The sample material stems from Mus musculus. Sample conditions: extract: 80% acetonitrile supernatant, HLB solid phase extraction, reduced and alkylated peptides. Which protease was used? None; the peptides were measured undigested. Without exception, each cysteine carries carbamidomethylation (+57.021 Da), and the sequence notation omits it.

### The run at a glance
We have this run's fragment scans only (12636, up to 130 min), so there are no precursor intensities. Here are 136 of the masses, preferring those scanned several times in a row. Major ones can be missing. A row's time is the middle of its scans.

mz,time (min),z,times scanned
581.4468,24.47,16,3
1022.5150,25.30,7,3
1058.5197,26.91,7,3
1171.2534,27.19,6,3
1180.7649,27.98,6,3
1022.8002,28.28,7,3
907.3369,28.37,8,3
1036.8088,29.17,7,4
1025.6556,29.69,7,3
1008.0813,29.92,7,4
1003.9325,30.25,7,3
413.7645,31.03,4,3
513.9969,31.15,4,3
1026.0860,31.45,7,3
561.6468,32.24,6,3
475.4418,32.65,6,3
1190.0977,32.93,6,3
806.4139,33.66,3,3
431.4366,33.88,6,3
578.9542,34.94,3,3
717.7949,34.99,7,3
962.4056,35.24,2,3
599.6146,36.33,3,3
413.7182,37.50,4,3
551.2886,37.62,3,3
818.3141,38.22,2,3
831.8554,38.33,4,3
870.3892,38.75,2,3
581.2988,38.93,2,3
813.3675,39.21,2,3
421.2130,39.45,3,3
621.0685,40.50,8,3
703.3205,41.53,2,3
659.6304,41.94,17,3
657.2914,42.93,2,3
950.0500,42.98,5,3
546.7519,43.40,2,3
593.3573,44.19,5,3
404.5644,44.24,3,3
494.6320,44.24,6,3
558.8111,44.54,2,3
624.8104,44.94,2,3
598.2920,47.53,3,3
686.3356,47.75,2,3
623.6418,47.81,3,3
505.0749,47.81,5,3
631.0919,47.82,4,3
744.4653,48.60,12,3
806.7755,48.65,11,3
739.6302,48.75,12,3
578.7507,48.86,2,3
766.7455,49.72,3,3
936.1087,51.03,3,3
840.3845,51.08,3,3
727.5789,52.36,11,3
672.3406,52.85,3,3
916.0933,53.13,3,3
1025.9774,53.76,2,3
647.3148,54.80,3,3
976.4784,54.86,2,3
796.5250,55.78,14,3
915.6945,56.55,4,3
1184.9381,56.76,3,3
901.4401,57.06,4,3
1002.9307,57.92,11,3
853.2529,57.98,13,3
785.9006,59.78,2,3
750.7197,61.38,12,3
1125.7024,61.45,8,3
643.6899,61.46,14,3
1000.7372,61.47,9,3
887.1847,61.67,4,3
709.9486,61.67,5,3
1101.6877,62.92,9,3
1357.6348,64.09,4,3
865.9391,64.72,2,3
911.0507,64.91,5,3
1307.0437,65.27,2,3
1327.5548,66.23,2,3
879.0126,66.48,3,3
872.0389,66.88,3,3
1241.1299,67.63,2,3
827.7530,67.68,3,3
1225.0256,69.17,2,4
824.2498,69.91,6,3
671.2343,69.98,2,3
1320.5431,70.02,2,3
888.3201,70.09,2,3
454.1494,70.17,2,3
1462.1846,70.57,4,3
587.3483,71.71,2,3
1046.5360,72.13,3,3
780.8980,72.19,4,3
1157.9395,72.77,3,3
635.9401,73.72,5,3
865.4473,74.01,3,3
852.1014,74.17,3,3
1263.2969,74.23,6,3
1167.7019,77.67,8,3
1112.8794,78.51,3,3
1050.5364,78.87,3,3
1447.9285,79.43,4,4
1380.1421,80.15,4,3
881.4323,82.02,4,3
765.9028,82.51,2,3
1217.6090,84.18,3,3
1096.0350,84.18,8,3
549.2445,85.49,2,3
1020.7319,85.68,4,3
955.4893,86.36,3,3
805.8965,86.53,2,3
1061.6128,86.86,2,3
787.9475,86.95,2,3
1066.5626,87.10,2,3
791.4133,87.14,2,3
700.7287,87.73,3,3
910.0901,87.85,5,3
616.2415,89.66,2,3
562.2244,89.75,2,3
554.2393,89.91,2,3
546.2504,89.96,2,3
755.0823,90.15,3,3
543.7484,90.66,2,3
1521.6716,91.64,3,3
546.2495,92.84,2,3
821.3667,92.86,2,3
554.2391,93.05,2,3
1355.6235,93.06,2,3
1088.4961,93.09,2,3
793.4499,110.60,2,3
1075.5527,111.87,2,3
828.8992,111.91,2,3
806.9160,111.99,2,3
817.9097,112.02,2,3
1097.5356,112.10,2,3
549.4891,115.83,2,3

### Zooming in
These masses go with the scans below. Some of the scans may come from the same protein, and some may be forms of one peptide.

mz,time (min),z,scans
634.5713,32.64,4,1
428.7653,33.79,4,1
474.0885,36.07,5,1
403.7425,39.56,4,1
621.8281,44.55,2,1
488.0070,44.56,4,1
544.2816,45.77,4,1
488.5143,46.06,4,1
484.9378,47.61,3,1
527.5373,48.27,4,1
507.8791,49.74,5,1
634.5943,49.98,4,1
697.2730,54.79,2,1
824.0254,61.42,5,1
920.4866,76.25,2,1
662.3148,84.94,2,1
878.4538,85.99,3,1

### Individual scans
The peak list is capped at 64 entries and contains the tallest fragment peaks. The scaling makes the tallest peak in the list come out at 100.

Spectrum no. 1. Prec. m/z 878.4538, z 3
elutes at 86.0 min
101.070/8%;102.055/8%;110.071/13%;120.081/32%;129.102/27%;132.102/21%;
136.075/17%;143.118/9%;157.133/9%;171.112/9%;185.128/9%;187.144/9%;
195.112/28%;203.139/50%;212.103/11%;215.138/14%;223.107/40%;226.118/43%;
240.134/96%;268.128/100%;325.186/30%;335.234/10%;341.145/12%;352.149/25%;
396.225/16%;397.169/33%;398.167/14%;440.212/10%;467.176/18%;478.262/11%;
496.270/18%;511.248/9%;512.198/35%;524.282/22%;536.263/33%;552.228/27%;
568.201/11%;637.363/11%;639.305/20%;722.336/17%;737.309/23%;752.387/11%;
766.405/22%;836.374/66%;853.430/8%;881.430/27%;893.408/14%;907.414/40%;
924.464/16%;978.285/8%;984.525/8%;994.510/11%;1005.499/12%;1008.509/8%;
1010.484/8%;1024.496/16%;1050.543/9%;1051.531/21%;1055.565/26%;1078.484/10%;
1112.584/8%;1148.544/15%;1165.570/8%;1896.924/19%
ID: unidentified

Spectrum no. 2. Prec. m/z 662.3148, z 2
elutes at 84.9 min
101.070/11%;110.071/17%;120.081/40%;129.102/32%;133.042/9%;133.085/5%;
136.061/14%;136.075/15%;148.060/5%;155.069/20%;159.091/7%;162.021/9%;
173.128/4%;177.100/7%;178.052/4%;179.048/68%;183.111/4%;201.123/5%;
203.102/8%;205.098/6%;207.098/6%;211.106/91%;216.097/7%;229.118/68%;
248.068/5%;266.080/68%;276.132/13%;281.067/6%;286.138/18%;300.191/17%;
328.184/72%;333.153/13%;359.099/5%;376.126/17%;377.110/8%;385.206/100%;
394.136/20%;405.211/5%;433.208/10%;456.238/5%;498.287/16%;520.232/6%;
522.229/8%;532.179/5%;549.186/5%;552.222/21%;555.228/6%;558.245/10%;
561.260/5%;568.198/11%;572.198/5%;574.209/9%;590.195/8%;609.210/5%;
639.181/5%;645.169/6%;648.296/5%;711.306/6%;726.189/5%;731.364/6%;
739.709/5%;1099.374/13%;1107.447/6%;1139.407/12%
ID: (ac)-SVVGIDLGFQSC (almost certain)
Source protein: Heat shock 70 kDa protein 4 (Hspa4, Q61316)
Ion assignments: 179.048 y1, 266.080 y2, 394.136 y3, 711.306 y6, 229.118 b2, 328.184 b3, 385.206 b4, 498.287 b5, 248.068 y2-H2O, 376.126 y3-H2O, 377.110 y3-NH3, 211.106 b2-H2O, 201.123 a2, 300.191 a3, 216.097 internal QS, 276.132 internal FQ, 286.138 internal GID, 333.153 internal GFQ, 433.208 internal DLGF, 101.070 imm Q, 120.081 imm F, 133.042 imm C(cam)

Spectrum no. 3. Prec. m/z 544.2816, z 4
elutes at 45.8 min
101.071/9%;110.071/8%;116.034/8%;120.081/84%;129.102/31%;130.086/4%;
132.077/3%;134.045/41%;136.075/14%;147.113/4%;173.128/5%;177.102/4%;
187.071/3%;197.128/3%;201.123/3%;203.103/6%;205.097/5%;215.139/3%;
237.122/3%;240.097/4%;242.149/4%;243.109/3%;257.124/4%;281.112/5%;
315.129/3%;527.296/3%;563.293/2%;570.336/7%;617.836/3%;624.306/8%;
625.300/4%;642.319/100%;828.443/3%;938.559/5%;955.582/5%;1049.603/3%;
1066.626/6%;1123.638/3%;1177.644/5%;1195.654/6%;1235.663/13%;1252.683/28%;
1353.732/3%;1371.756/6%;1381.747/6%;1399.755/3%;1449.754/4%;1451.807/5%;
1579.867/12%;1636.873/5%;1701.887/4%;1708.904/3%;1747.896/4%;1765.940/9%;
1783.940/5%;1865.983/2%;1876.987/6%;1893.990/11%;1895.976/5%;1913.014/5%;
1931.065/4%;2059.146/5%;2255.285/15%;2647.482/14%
ID: QLERDPRIKMALQQEGFD (highly likely)
Source protein: Neuroendocrine convertase 2 (Pcsk2, P21661)
Ion assignments: 134.045 y1, 281.112 y2, 242.149 b2, 527.296 b4, 642.319 b5, 1451.807 b12, 1579.867 b13, 1893.990 b16, 116.034 y1-H2O, 624.306 b5-H2O, 101.071 a1, 177.102 internal GF-CO, 187.071 internal EG, 205.097 internal GF, 257.124 internal QQ, 315.129 internal QEG, 120.081 imm F

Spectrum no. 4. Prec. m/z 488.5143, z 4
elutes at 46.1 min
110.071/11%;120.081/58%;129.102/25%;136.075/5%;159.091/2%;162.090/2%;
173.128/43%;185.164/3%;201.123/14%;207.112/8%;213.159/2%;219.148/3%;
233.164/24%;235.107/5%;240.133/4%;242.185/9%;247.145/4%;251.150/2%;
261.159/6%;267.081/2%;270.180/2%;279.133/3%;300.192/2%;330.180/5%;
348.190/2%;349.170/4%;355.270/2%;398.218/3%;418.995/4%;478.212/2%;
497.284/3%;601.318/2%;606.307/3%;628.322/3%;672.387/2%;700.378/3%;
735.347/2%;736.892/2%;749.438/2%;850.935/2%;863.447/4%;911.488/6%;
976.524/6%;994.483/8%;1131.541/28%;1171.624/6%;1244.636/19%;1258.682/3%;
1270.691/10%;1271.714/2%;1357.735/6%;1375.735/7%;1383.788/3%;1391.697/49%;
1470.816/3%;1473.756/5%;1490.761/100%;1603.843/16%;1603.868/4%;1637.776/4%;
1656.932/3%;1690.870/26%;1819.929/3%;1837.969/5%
ID: IFSIVFLHMKEKEKSD (almost certain)
Source protein: Dolichyl-diphosphooligosaccharide--protein glycosyltransferase 48 kDa subunit (Ddost, O54734)
Ion assignments: 349.170 y3, 478.212 y4, 606.307 y5, 735.347 y6, 863.447 y7, 994.483 y8, 1131.541 y9, 1244.636 y10, 1391.697 y11, 1490.761 y12, 1603.843 y13, 1690.870 y14, 261.159 b2, 348.190 b3, 1819.929 y15-H2O, 330.180 b3-H2O, 233.164 a2, 173.128 internal SI-CO, 185.164 internal IV-CO, 201.123 internal SI, 207.112 internal FS-CO, 213.159 internal IV, 219.148 internal VF-CO, 235.107 internal FS, 247.145 internal VF, 251.150 internal LH, 300.192 internal SIV, 398.218 internal FLH, 497.284 internal VFLH, 110.071 imm H, 120.081 imm F

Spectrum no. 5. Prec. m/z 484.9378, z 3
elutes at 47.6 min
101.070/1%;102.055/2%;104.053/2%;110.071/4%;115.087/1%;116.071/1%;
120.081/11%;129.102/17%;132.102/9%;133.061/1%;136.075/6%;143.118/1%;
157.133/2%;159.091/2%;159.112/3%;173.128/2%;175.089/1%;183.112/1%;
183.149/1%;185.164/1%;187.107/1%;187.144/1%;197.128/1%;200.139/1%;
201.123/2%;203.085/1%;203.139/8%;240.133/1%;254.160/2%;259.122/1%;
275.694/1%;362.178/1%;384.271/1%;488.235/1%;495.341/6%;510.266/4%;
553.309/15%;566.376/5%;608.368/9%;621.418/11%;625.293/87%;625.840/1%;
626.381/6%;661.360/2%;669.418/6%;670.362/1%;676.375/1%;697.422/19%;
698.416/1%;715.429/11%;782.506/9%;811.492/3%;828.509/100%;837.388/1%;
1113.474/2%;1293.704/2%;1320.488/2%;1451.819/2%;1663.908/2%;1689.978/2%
ID: (pyro)-QLERDPRIKMAL (highly likely)
Source protein: Neuroendocrine convertase 2 (Pcsk2, P21661)
Ion assignments: 132.102 y1, 203.139 y2, 828.509 y7, 510.266 b4, 625.293 b5, 625.840 b10^2, 661.360 b11^2, 811.492 y7-NH3, 197.128 a2, 175.089 internal MA-CO, 203.085 internal MA, 254.160 internal PR, 495.341 internal PRIK, 626.381 internal PRIKM, 101.070 imm Q, 102.055 imm E, 104.053 imm M

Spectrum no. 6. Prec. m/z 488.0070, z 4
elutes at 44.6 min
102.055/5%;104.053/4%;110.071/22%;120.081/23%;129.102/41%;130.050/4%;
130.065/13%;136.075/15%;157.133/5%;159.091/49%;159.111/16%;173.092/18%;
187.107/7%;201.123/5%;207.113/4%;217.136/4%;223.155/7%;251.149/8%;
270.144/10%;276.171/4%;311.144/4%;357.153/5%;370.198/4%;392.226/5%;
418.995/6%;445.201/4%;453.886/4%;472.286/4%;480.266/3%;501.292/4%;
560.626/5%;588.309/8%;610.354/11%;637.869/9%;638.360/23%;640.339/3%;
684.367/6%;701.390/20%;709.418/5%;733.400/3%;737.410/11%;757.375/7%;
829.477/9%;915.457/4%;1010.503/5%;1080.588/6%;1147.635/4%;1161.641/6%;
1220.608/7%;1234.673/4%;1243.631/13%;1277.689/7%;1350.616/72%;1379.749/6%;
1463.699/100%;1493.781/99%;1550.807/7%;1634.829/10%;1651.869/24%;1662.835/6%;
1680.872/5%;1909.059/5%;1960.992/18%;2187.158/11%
ID: HIHLHVLGGRQMNWPPG (almost certain)
Source protein: Adenosine 5'-monophosphoramidase HINT1 (Hint1, P70349)
Ion assignments: 173.092 y2, 270.144 y3, 251.149 b2, 501.292 b4, 1379.749 b12, 1493.781 b13, 560.626 b14^3, 370.198 b3-H2O, 1662.835 b14-NH3, 223.155 a2, 104.053 imm M, 110.071 imm H, 159.091 imm W

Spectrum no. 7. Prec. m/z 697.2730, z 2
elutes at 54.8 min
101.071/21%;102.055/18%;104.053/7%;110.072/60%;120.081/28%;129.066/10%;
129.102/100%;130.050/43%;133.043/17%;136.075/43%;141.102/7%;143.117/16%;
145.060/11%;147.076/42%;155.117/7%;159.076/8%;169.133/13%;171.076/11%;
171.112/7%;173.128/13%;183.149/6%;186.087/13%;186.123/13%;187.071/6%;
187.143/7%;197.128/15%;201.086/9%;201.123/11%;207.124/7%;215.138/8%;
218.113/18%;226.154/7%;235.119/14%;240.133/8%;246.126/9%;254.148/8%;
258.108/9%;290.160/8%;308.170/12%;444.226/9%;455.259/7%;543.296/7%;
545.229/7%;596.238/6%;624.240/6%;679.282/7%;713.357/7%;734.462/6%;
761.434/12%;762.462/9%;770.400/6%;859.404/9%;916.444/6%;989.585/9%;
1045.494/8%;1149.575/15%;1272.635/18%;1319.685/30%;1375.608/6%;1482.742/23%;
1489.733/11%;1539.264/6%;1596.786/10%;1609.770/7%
ID: no reliable match

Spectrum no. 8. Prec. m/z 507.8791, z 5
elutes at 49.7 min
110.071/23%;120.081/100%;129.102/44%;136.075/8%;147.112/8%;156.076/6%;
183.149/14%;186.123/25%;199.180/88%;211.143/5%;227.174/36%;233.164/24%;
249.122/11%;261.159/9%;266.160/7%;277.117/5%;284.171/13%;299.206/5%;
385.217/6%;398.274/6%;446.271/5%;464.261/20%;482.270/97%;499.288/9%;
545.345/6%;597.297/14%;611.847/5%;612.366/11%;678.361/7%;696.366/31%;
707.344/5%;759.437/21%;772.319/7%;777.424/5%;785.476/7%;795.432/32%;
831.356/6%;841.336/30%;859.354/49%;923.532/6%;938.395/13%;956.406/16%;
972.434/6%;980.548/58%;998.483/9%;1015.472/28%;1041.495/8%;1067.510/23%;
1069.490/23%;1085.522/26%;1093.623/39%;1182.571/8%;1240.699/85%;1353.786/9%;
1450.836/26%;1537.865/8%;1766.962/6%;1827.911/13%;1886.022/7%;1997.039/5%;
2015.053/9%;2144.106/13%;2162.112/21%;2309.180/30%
ID: IIFEEHTQSPIFLGKVVDPTHK (almost certain)
Source protein: Alpha-1-antitrypsin 1-1 (Serpina1a, P07758)
Ion assignments: 147.112 y1, 284.171 y2, 385.217 y3, 482.270 y4, 597.297 y5, 696.366 y6, 795.432 y7, 923.532 y8, 980.548 y9, 1093.623 y10, 1240.699 y11, 1353.786 y12, 1450.836 y13, 1537.865 y14, 1766.962 y16, 678.361 y18^3, 2162.112 y19, 2309.180 y20, 227.174 b2, 998.483 b8, 1085.522 b9, 1182.571 b10, 129.102 y1-H2O, 266.160 y2-H2O, 464.261 y4-H2O, 777.424 y7-H2O, 611.847 y11-H2O^2, 1886.022 y17-H2O, 2015.053 y18-H2O, 2144.106 y19-H2O, 1067.510 b9-H2O, 199.180 a2, 183.149 internal PI-CO, 186.123 internal GK, 211.143 internal PI, 233.164 internal IF-CO, 249.122 internal FE-CO, 261.159 internal IF, 277.117 internal FE, 299.206 internal LGK, 398.274 internal LGKV, 446.271 internal FLGK, 110.071 imm H, 120.081 imm F

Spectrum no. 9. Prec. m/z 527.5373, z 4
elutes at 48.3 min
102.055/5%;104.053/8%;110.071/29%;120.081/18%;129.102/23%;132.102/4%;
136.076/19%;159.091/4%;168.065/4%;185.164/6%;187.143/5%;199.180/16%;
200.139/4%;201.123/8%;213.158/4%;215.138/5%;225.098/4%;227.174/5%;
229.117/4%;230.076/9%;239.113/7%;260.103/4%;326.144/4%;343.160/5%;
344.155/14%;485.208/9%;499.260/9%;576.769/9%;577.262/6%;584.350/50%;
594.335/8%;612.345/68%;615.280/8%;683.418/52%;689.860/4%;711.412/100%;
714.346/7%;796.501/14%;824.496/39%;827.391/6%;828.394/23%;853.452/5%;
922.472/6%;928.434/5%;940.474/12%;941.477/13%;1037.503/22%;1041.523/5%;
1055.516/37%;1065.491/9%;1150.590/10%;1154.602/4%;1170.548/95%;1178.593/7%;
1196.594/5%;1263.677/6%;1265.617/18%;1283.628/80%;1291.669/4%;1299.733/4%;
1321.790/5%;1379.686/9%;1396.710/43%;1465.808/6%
ID: SGPRTLVLLDNLNVRDTHS (almost certain)
Source protein: Dolichyl-diphosphooligosaccharide--protein glycosyltransferase 48 kDa subunit (Ddost, O54734)
Ion assignments: 344.155 y3, 615.280 y5, 714.346 y6, 828.394 y7, 941.477 y8, 1055.516 y9, 1170.548 y10, 1283.628 y11, 1396.710 y12, 499.260 b5, 612.345 b6, 711.412 b7, 824.496 b8, 225.098 y2-H2O, 326.144 y3-H2O, 1037.503 y9-H2O, 576.769 y10-H2O^2, 577.262 y10-NH3^2, 1265.617 y11-H2O, 1379.686 y12-NH3, 689.860 y12-H2O^2, 594.335 b6-H2O, 584.350 a6, 683.418 a7, 796.501 a8, 185.164 internal LV-CO, 187.143 internal TL-CO, 199.180 internal LL-CO, 201.123 internal LD-CO, 213.158 internal LV, 215.138 internal TL, 227.174 internal LL, 229.117 internal LD, 230.076 internal DN, 239.113 internal TH, 343.160 internal LDN, 110.071 imm H

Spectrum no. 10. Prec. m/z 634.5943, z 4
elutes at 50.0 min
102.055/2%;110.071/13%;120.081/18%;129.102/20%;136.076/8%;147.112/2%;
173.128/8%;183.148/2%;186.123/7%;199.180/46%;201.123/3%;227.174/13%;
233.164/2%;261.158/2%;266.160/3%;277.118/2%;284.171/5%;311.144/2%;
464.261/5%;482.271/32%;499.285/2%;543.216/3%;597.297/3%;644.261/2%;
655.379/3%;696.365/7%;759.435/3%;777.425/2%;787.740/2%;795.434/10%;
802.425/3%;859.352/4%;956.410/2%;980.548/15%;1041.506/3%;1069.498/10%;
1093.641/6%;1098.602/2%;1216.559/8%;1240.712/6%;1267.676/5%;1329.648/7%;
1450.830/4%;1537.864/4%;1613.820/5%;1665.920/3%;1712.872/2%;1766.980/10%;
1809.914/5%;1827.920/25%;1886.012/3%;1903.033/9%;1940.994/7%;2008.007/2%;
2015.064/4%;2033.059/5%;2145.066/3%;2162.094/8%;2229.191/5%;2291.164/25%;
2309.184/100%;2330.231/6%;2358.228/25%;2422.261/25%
The same neutral mass as scan 8, at another charge and at about the same time. Shared peaks include scan 8's y9, y10, y11, y13, y14, y16, y19 and y20.
ID: IIFEEHTQSPIFLGKVVDPTHK (almost certain)
Source protein: Alpha-1-antitrypsin 1-1 (Serpina1a, P07758)
Ion assignments: 147.112 y1, 284.171 y2, 482.271 y4, 597.297 y5, 696.365 y6, 795.434 y7, 980.548 y9, 1093.641 y10, 1240.712 y11, 1450.830 y13, 1537.864 y14, 1665.920 y15, 1766.980 y16, 2033.059 y18, 2162.094 y19, 2309.184 y20, 2422.261 y21, 227.174 b2, 129.102 y1-H2O, 266.160 y2-H2O, 464.261 y4-H2O, 777.425 y7-H2O, 1886.012 y17-H2O, 2015.064 y18-H2O, 2145.066 y19-NH3, 2291.164 y20-H2O, 199.180 a2, 186.123 internal GK, 233.164 internal IF-CO, 261.158 internal IF, 277.118 internal FE, 543.216 internal FEEH, 102.055 imm E, 110.071 imm H, 120.081 imm F

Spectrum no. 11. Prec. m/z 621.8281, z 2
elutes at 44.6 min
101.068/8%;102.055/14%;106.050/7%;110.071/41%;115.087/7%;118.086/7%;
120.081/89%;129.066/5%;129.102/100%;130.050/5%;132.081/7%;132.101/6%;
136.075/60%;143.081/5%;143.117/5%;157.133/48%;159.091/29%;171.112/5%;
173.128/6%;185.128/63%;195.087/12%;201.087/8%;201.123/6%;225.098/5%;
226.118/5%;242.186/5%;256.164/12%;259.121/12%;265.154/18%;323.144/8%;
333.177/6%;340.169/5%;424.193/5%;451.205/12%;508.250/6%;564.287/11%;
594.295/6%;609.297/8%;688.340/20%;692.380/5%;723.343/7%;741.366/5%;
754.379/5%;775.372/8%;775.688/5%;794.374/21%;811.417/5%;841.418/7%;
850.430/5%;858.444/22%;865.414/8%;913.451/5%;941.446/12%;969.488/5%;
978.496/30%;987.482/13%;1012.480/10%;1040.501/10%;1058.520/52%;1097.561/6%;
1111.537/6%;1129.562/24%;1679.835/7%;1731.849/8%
ID: IAAEGIHTGQFV (almost certain)
Source protein: Large ribosomal subunit protein uL2 (Rpl8, P62918)
Ion assignments: 118.086 y1, 265.154 y2, 688.340 y6, 858.444 y8, 987.482 y9, 1058.520 y10, 1129.562 y11, 185.128 b2, 256.164 b3, 850.430 b9, 978.496 b10, 841.418 y8-NH3, 1040.501 y10-H2O, 157.133 a2, 115.087 internal AA-CO, 143.081 internal AA, 143.117 internal GI-CO, 171.112 internal GI, 201.087 internal AE, 424.193 internal HTGQ, 102.055 imm E, 110.071 imm H, 120.081 imm F

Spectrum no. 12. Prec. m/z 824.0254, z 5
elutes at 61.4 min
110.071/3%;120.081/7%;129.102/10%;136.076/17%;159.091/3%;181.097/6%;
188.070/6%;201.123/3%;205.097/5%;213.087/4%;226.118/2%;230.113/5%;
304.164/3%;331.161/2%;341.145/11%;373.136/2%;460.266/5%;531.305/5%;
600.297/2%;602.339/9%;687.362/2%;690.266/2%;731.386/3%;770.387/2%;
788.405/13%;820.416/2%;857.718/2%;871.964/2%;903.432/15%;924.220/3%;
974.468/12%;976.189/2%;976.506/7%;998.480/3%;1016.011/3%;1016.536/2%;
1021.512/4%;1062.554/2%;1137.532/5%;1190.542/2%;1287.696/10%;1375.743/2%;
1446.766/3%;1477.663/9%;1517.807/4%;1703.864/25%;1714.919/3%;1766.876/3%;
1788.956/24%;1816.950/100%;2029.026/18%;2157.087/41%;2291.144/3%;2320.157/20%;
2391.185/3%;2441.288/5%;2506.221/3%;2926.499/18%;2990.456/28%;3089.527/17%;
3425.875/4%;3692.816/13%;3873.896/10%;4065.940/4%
ID: none found

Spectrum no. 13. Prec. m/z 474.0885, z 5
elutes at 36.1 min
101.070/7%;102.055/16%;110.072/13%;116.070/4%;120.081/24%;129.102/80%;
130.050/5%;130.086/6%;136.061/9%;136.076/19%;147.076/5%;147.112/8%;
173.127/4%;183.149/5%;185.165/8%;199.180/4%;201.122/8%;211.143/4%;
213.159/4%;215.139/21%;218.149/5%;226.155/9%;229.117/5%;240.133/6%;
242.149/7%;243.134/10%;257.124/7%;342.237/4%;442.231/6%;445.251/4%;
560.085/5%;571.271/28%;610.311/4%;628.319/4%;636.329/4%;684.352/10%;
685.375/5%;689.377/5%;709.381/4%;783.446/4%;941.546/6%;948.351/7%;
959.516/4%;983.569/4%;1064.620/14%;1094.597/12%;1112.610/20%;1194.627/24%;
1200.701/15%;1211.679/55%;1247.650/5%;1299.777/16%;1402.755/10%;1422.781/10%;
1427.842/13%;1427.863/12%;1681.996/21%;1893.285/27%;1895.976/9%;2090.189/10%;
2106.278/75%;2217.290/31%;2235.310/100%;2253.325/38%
ID: IEEQKIVVKVLKAQAQSQKAK (highly likely)
Source protein: Large ribosomal subunit protein eL34 (Rpl34, Q9D1R9)
Ion assignments: 147.112 y1, 218.149 y2, 959.516 y9, 1200.701 y11, 1299.777 y12, 1427.863 y13, 2253.325 y20, 243.134 b2, 129.102 y1-H2O, 130.086 y1-NH3, 201.122 y2-NH3, 2106.278 y19-H2O, 2235.310 y20-H2O, 610.311 b5-H2O, 215.139 a2, 101.070 imm Q, 102.055 imm E

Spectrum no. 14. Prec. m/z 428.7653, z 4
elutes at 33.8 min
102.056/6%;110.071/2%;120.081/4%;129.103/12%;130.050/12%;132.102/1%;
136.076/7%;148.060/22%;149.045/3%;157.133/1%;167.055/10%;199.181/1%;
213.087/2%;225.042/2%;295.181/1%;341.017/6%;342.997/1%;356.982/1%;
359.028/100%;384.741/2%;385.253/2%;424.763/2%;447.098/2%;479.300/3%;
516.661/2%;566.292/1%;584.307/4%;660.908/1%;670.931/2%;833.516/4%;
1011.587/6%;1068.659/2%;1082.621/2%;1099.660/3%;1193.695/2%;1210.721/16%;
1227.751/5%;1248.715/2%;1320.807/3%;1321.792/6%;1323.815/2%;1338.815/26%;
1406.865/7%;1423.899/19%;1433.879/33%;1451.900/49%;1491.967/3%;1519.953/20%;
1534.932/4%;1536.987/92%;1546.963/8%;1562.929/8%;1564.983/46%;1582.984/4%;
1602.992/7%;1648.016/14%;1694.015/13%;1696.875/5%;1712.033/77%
ID: YLRRFFKAKKLIE (almost certain)
Source protein: Transmembrane emp24 domain-containing protein 10 (Tmed10, Q9D1D4)
Ion assignments: 148.060 y1, 479.300 y11^3, 295.181 b4^2, 1011.587 b7, 1082.621 b8, 1210.721 b9, 1338.815 b10, 1451.900 b11, 1564.983 b12, 130.050 y1-H2O, 1193.695 b9-NH3, 1320.807 b10-H2O, 1321.792 b10-NH3, 660.908 b10-H2O^2, 1433.879 b11-H2O, 1546.963 b12-H2O, 1423.899 a11, 1536.987 a12, 1712.033 precursor, 102.056 imm E, 120.081 imm F, 136.076 imm Y

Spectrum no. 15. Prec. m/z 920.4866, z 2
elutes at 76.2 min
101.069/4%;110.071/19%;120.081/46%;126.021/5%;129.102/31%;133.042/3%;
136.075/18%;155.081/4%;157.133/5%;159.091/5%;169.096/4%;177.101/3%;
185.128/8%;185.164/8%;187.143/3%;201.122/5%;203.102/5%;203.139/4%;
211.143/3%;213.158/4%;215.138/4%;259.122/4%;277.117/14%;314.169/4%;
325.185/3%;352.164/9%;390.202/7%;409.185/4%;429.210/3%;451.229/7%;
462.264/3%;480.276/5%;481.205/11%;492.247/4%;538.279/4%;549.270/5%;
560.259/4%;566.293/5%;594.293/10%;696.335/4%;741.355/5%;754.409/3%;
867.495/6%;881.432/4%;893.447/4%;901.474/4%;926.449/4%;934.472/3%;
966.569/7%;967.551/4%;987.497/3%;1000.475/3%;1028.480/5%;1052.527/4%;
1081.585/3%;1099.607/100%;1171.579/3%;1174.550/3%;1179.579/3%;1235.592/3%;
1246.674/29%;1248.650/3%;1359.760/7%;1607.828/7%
ID: GFFELFPSVSRNLLVD (highly likely)
Source protein: Aspartyl aminopeptidase (Dnpep, Q9Z2W0)
Ion assignments: 1099.607 y10, 1246.674 y11, 1359.760 y12, 352.164 b3, 481.205 b4, 594.293 b5, 741.355 b6, 1081.585 y10-H2O, 177.101 a2, 566.293 a5, 185.164 internal LV-CO, 213.158 internal LV, 277.117 internal FE, 390.202 internal FEL, 120.081 imm F

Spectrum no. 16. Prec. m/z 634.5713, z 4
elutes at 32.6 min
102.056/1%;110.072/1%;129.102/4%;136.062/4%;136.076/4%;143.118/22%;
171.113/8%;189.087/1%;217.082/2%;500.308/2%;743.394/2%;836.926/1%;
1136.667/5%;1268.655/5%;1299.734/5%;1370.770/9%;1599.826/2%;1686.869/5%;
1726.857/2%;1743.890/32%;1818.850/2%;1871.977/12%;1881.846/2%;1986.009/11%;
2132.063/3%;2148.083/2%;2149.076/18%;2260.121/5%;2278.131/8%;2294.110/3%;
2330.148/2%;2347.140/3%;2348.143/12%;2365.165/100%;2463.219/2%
ID: AVSEYNKGSNDAYHSRAIQVVRA (almost certain)
Source protein: Cystatin-C (Cst3, P21460)
Ion assignments: 500.308 y9^2, 1136.667 y10, 1299.734 y11, 1370.770 y12, 743.394 y13^2, 1599.826 y14, 1686.869 y15, 1743.890 y16, 1871.977 y17, 1986.009 y18, 2149.076 y19, 2278.131 y20, 2365.165 y21, 171.113 b2, 1726.857 y16-NH3, 2132.063 y19-NH3, 2260.121 y20-H2O, 2347.140 y21-H2O, 2348.143 y21-NH3, 143.118 a2, 189.087 internal SE-CO, 217.082 internal SE, 102.056 imm E, 110.072 imm H, 136.076 imm Y

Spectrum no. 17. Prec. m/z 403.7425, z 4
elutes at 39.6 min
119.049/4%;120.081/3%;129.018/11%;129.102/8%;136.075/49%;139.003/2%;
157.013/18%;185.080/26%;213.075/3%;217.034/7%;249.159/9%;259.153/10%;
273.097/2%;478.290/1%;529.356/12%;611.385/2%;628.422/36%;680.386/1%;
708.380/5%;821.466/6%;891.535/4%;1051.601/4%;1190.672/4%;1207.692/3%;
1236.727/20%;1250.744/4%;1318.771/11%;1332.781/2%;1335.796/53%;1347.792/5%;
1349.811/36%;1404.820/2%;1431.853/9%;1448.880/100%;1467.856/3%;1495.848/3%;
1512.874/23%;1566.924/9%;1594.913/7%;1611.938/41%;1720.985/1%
ID: YLKRFFEVRRVV (almost certain)
Source protein: Transmembrane emp24 domain-containing protein 2 (Tmed2, Q9R0Q3)
Ion assignments: 529.356 y4, 628.422 y5, 1051.601 y8, 1207.692 y9, 1335.796 y10, 1448.880 y11, 1190.672 y9-NH3, 1318.771 y10-NH3, 1431.853 y11-NH3, 249.159 a2, 1611.938 precursor, 120.081 imm F, 136.075 imm Y

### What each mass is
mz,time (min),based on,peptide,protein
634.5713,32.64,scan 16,AVSEYNKGSNDAYHSRAIQVVRA,Cst3
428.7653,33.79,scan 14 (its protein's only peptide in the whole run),YLRRFFKAKKLIE,Tmed10 (rests on one peptide)
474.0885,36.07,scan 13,IEEQKIVVKVLKAQAQSQKAK,Rpl34
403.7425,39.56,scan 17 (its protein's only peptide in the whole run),YLKRFFEVRRVV,Tmed2 (rests on one peptide)
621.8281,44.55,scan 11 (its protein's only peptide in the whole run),IAAEGIHTGQFV,Rpl8 (rests on one peptide)
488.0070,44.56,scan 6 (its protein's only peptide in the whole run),HIHLHVLGGRQMNWPPG,Hint1 (rests on one peptide)
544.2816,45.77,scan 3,QLERDPRIKMALQQEGFD,Pcsk2
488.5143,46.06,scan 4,IFSIVFLHMKEKEKSD,Ddost
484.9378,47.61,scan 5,(pyro)-QLERDPRIKMAL,Pcsk2
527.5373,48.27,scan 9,SGPRTLVLLDNLNVRDTHS,Ddost
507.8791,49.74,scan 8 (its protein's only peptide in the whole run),IIFEEHTQSPIFLGKVVDPTHK,Serpina1a (rests on one peptide)
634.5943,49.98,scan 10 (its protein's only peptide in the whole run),IIFEEHTQSPIFLGKVVDPTHK,Serpina1a (rests on one peptide)
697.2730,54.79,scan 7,unlabelled,-
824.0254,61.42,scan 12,unlabelled,-
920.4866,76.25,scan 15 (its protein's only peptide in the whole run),GFFELFPSVSRNLLVD,Dnpep (rests on one peptide)
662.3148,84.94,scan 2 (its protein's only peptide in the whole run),(ac)-SVVGIDLGFQSC,Hspa4 (rests on one peptide)
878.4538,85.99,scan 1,unlabelled,-

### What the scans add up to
- Scans 3 and 5: 2 peptides of Neuroendocrine convertase 2 (Pcsk2, P21661). These scans cover residues 87-104 of its 637 residues.
- Scans 4 and 9: 2 peptides of Dolichyl-diphosphooligosaccharide--protein glycosyltransferase 48 kDa subunit (Ddost, O54734). These scans cover residues 28-46 and 426-441 of its 441 residues.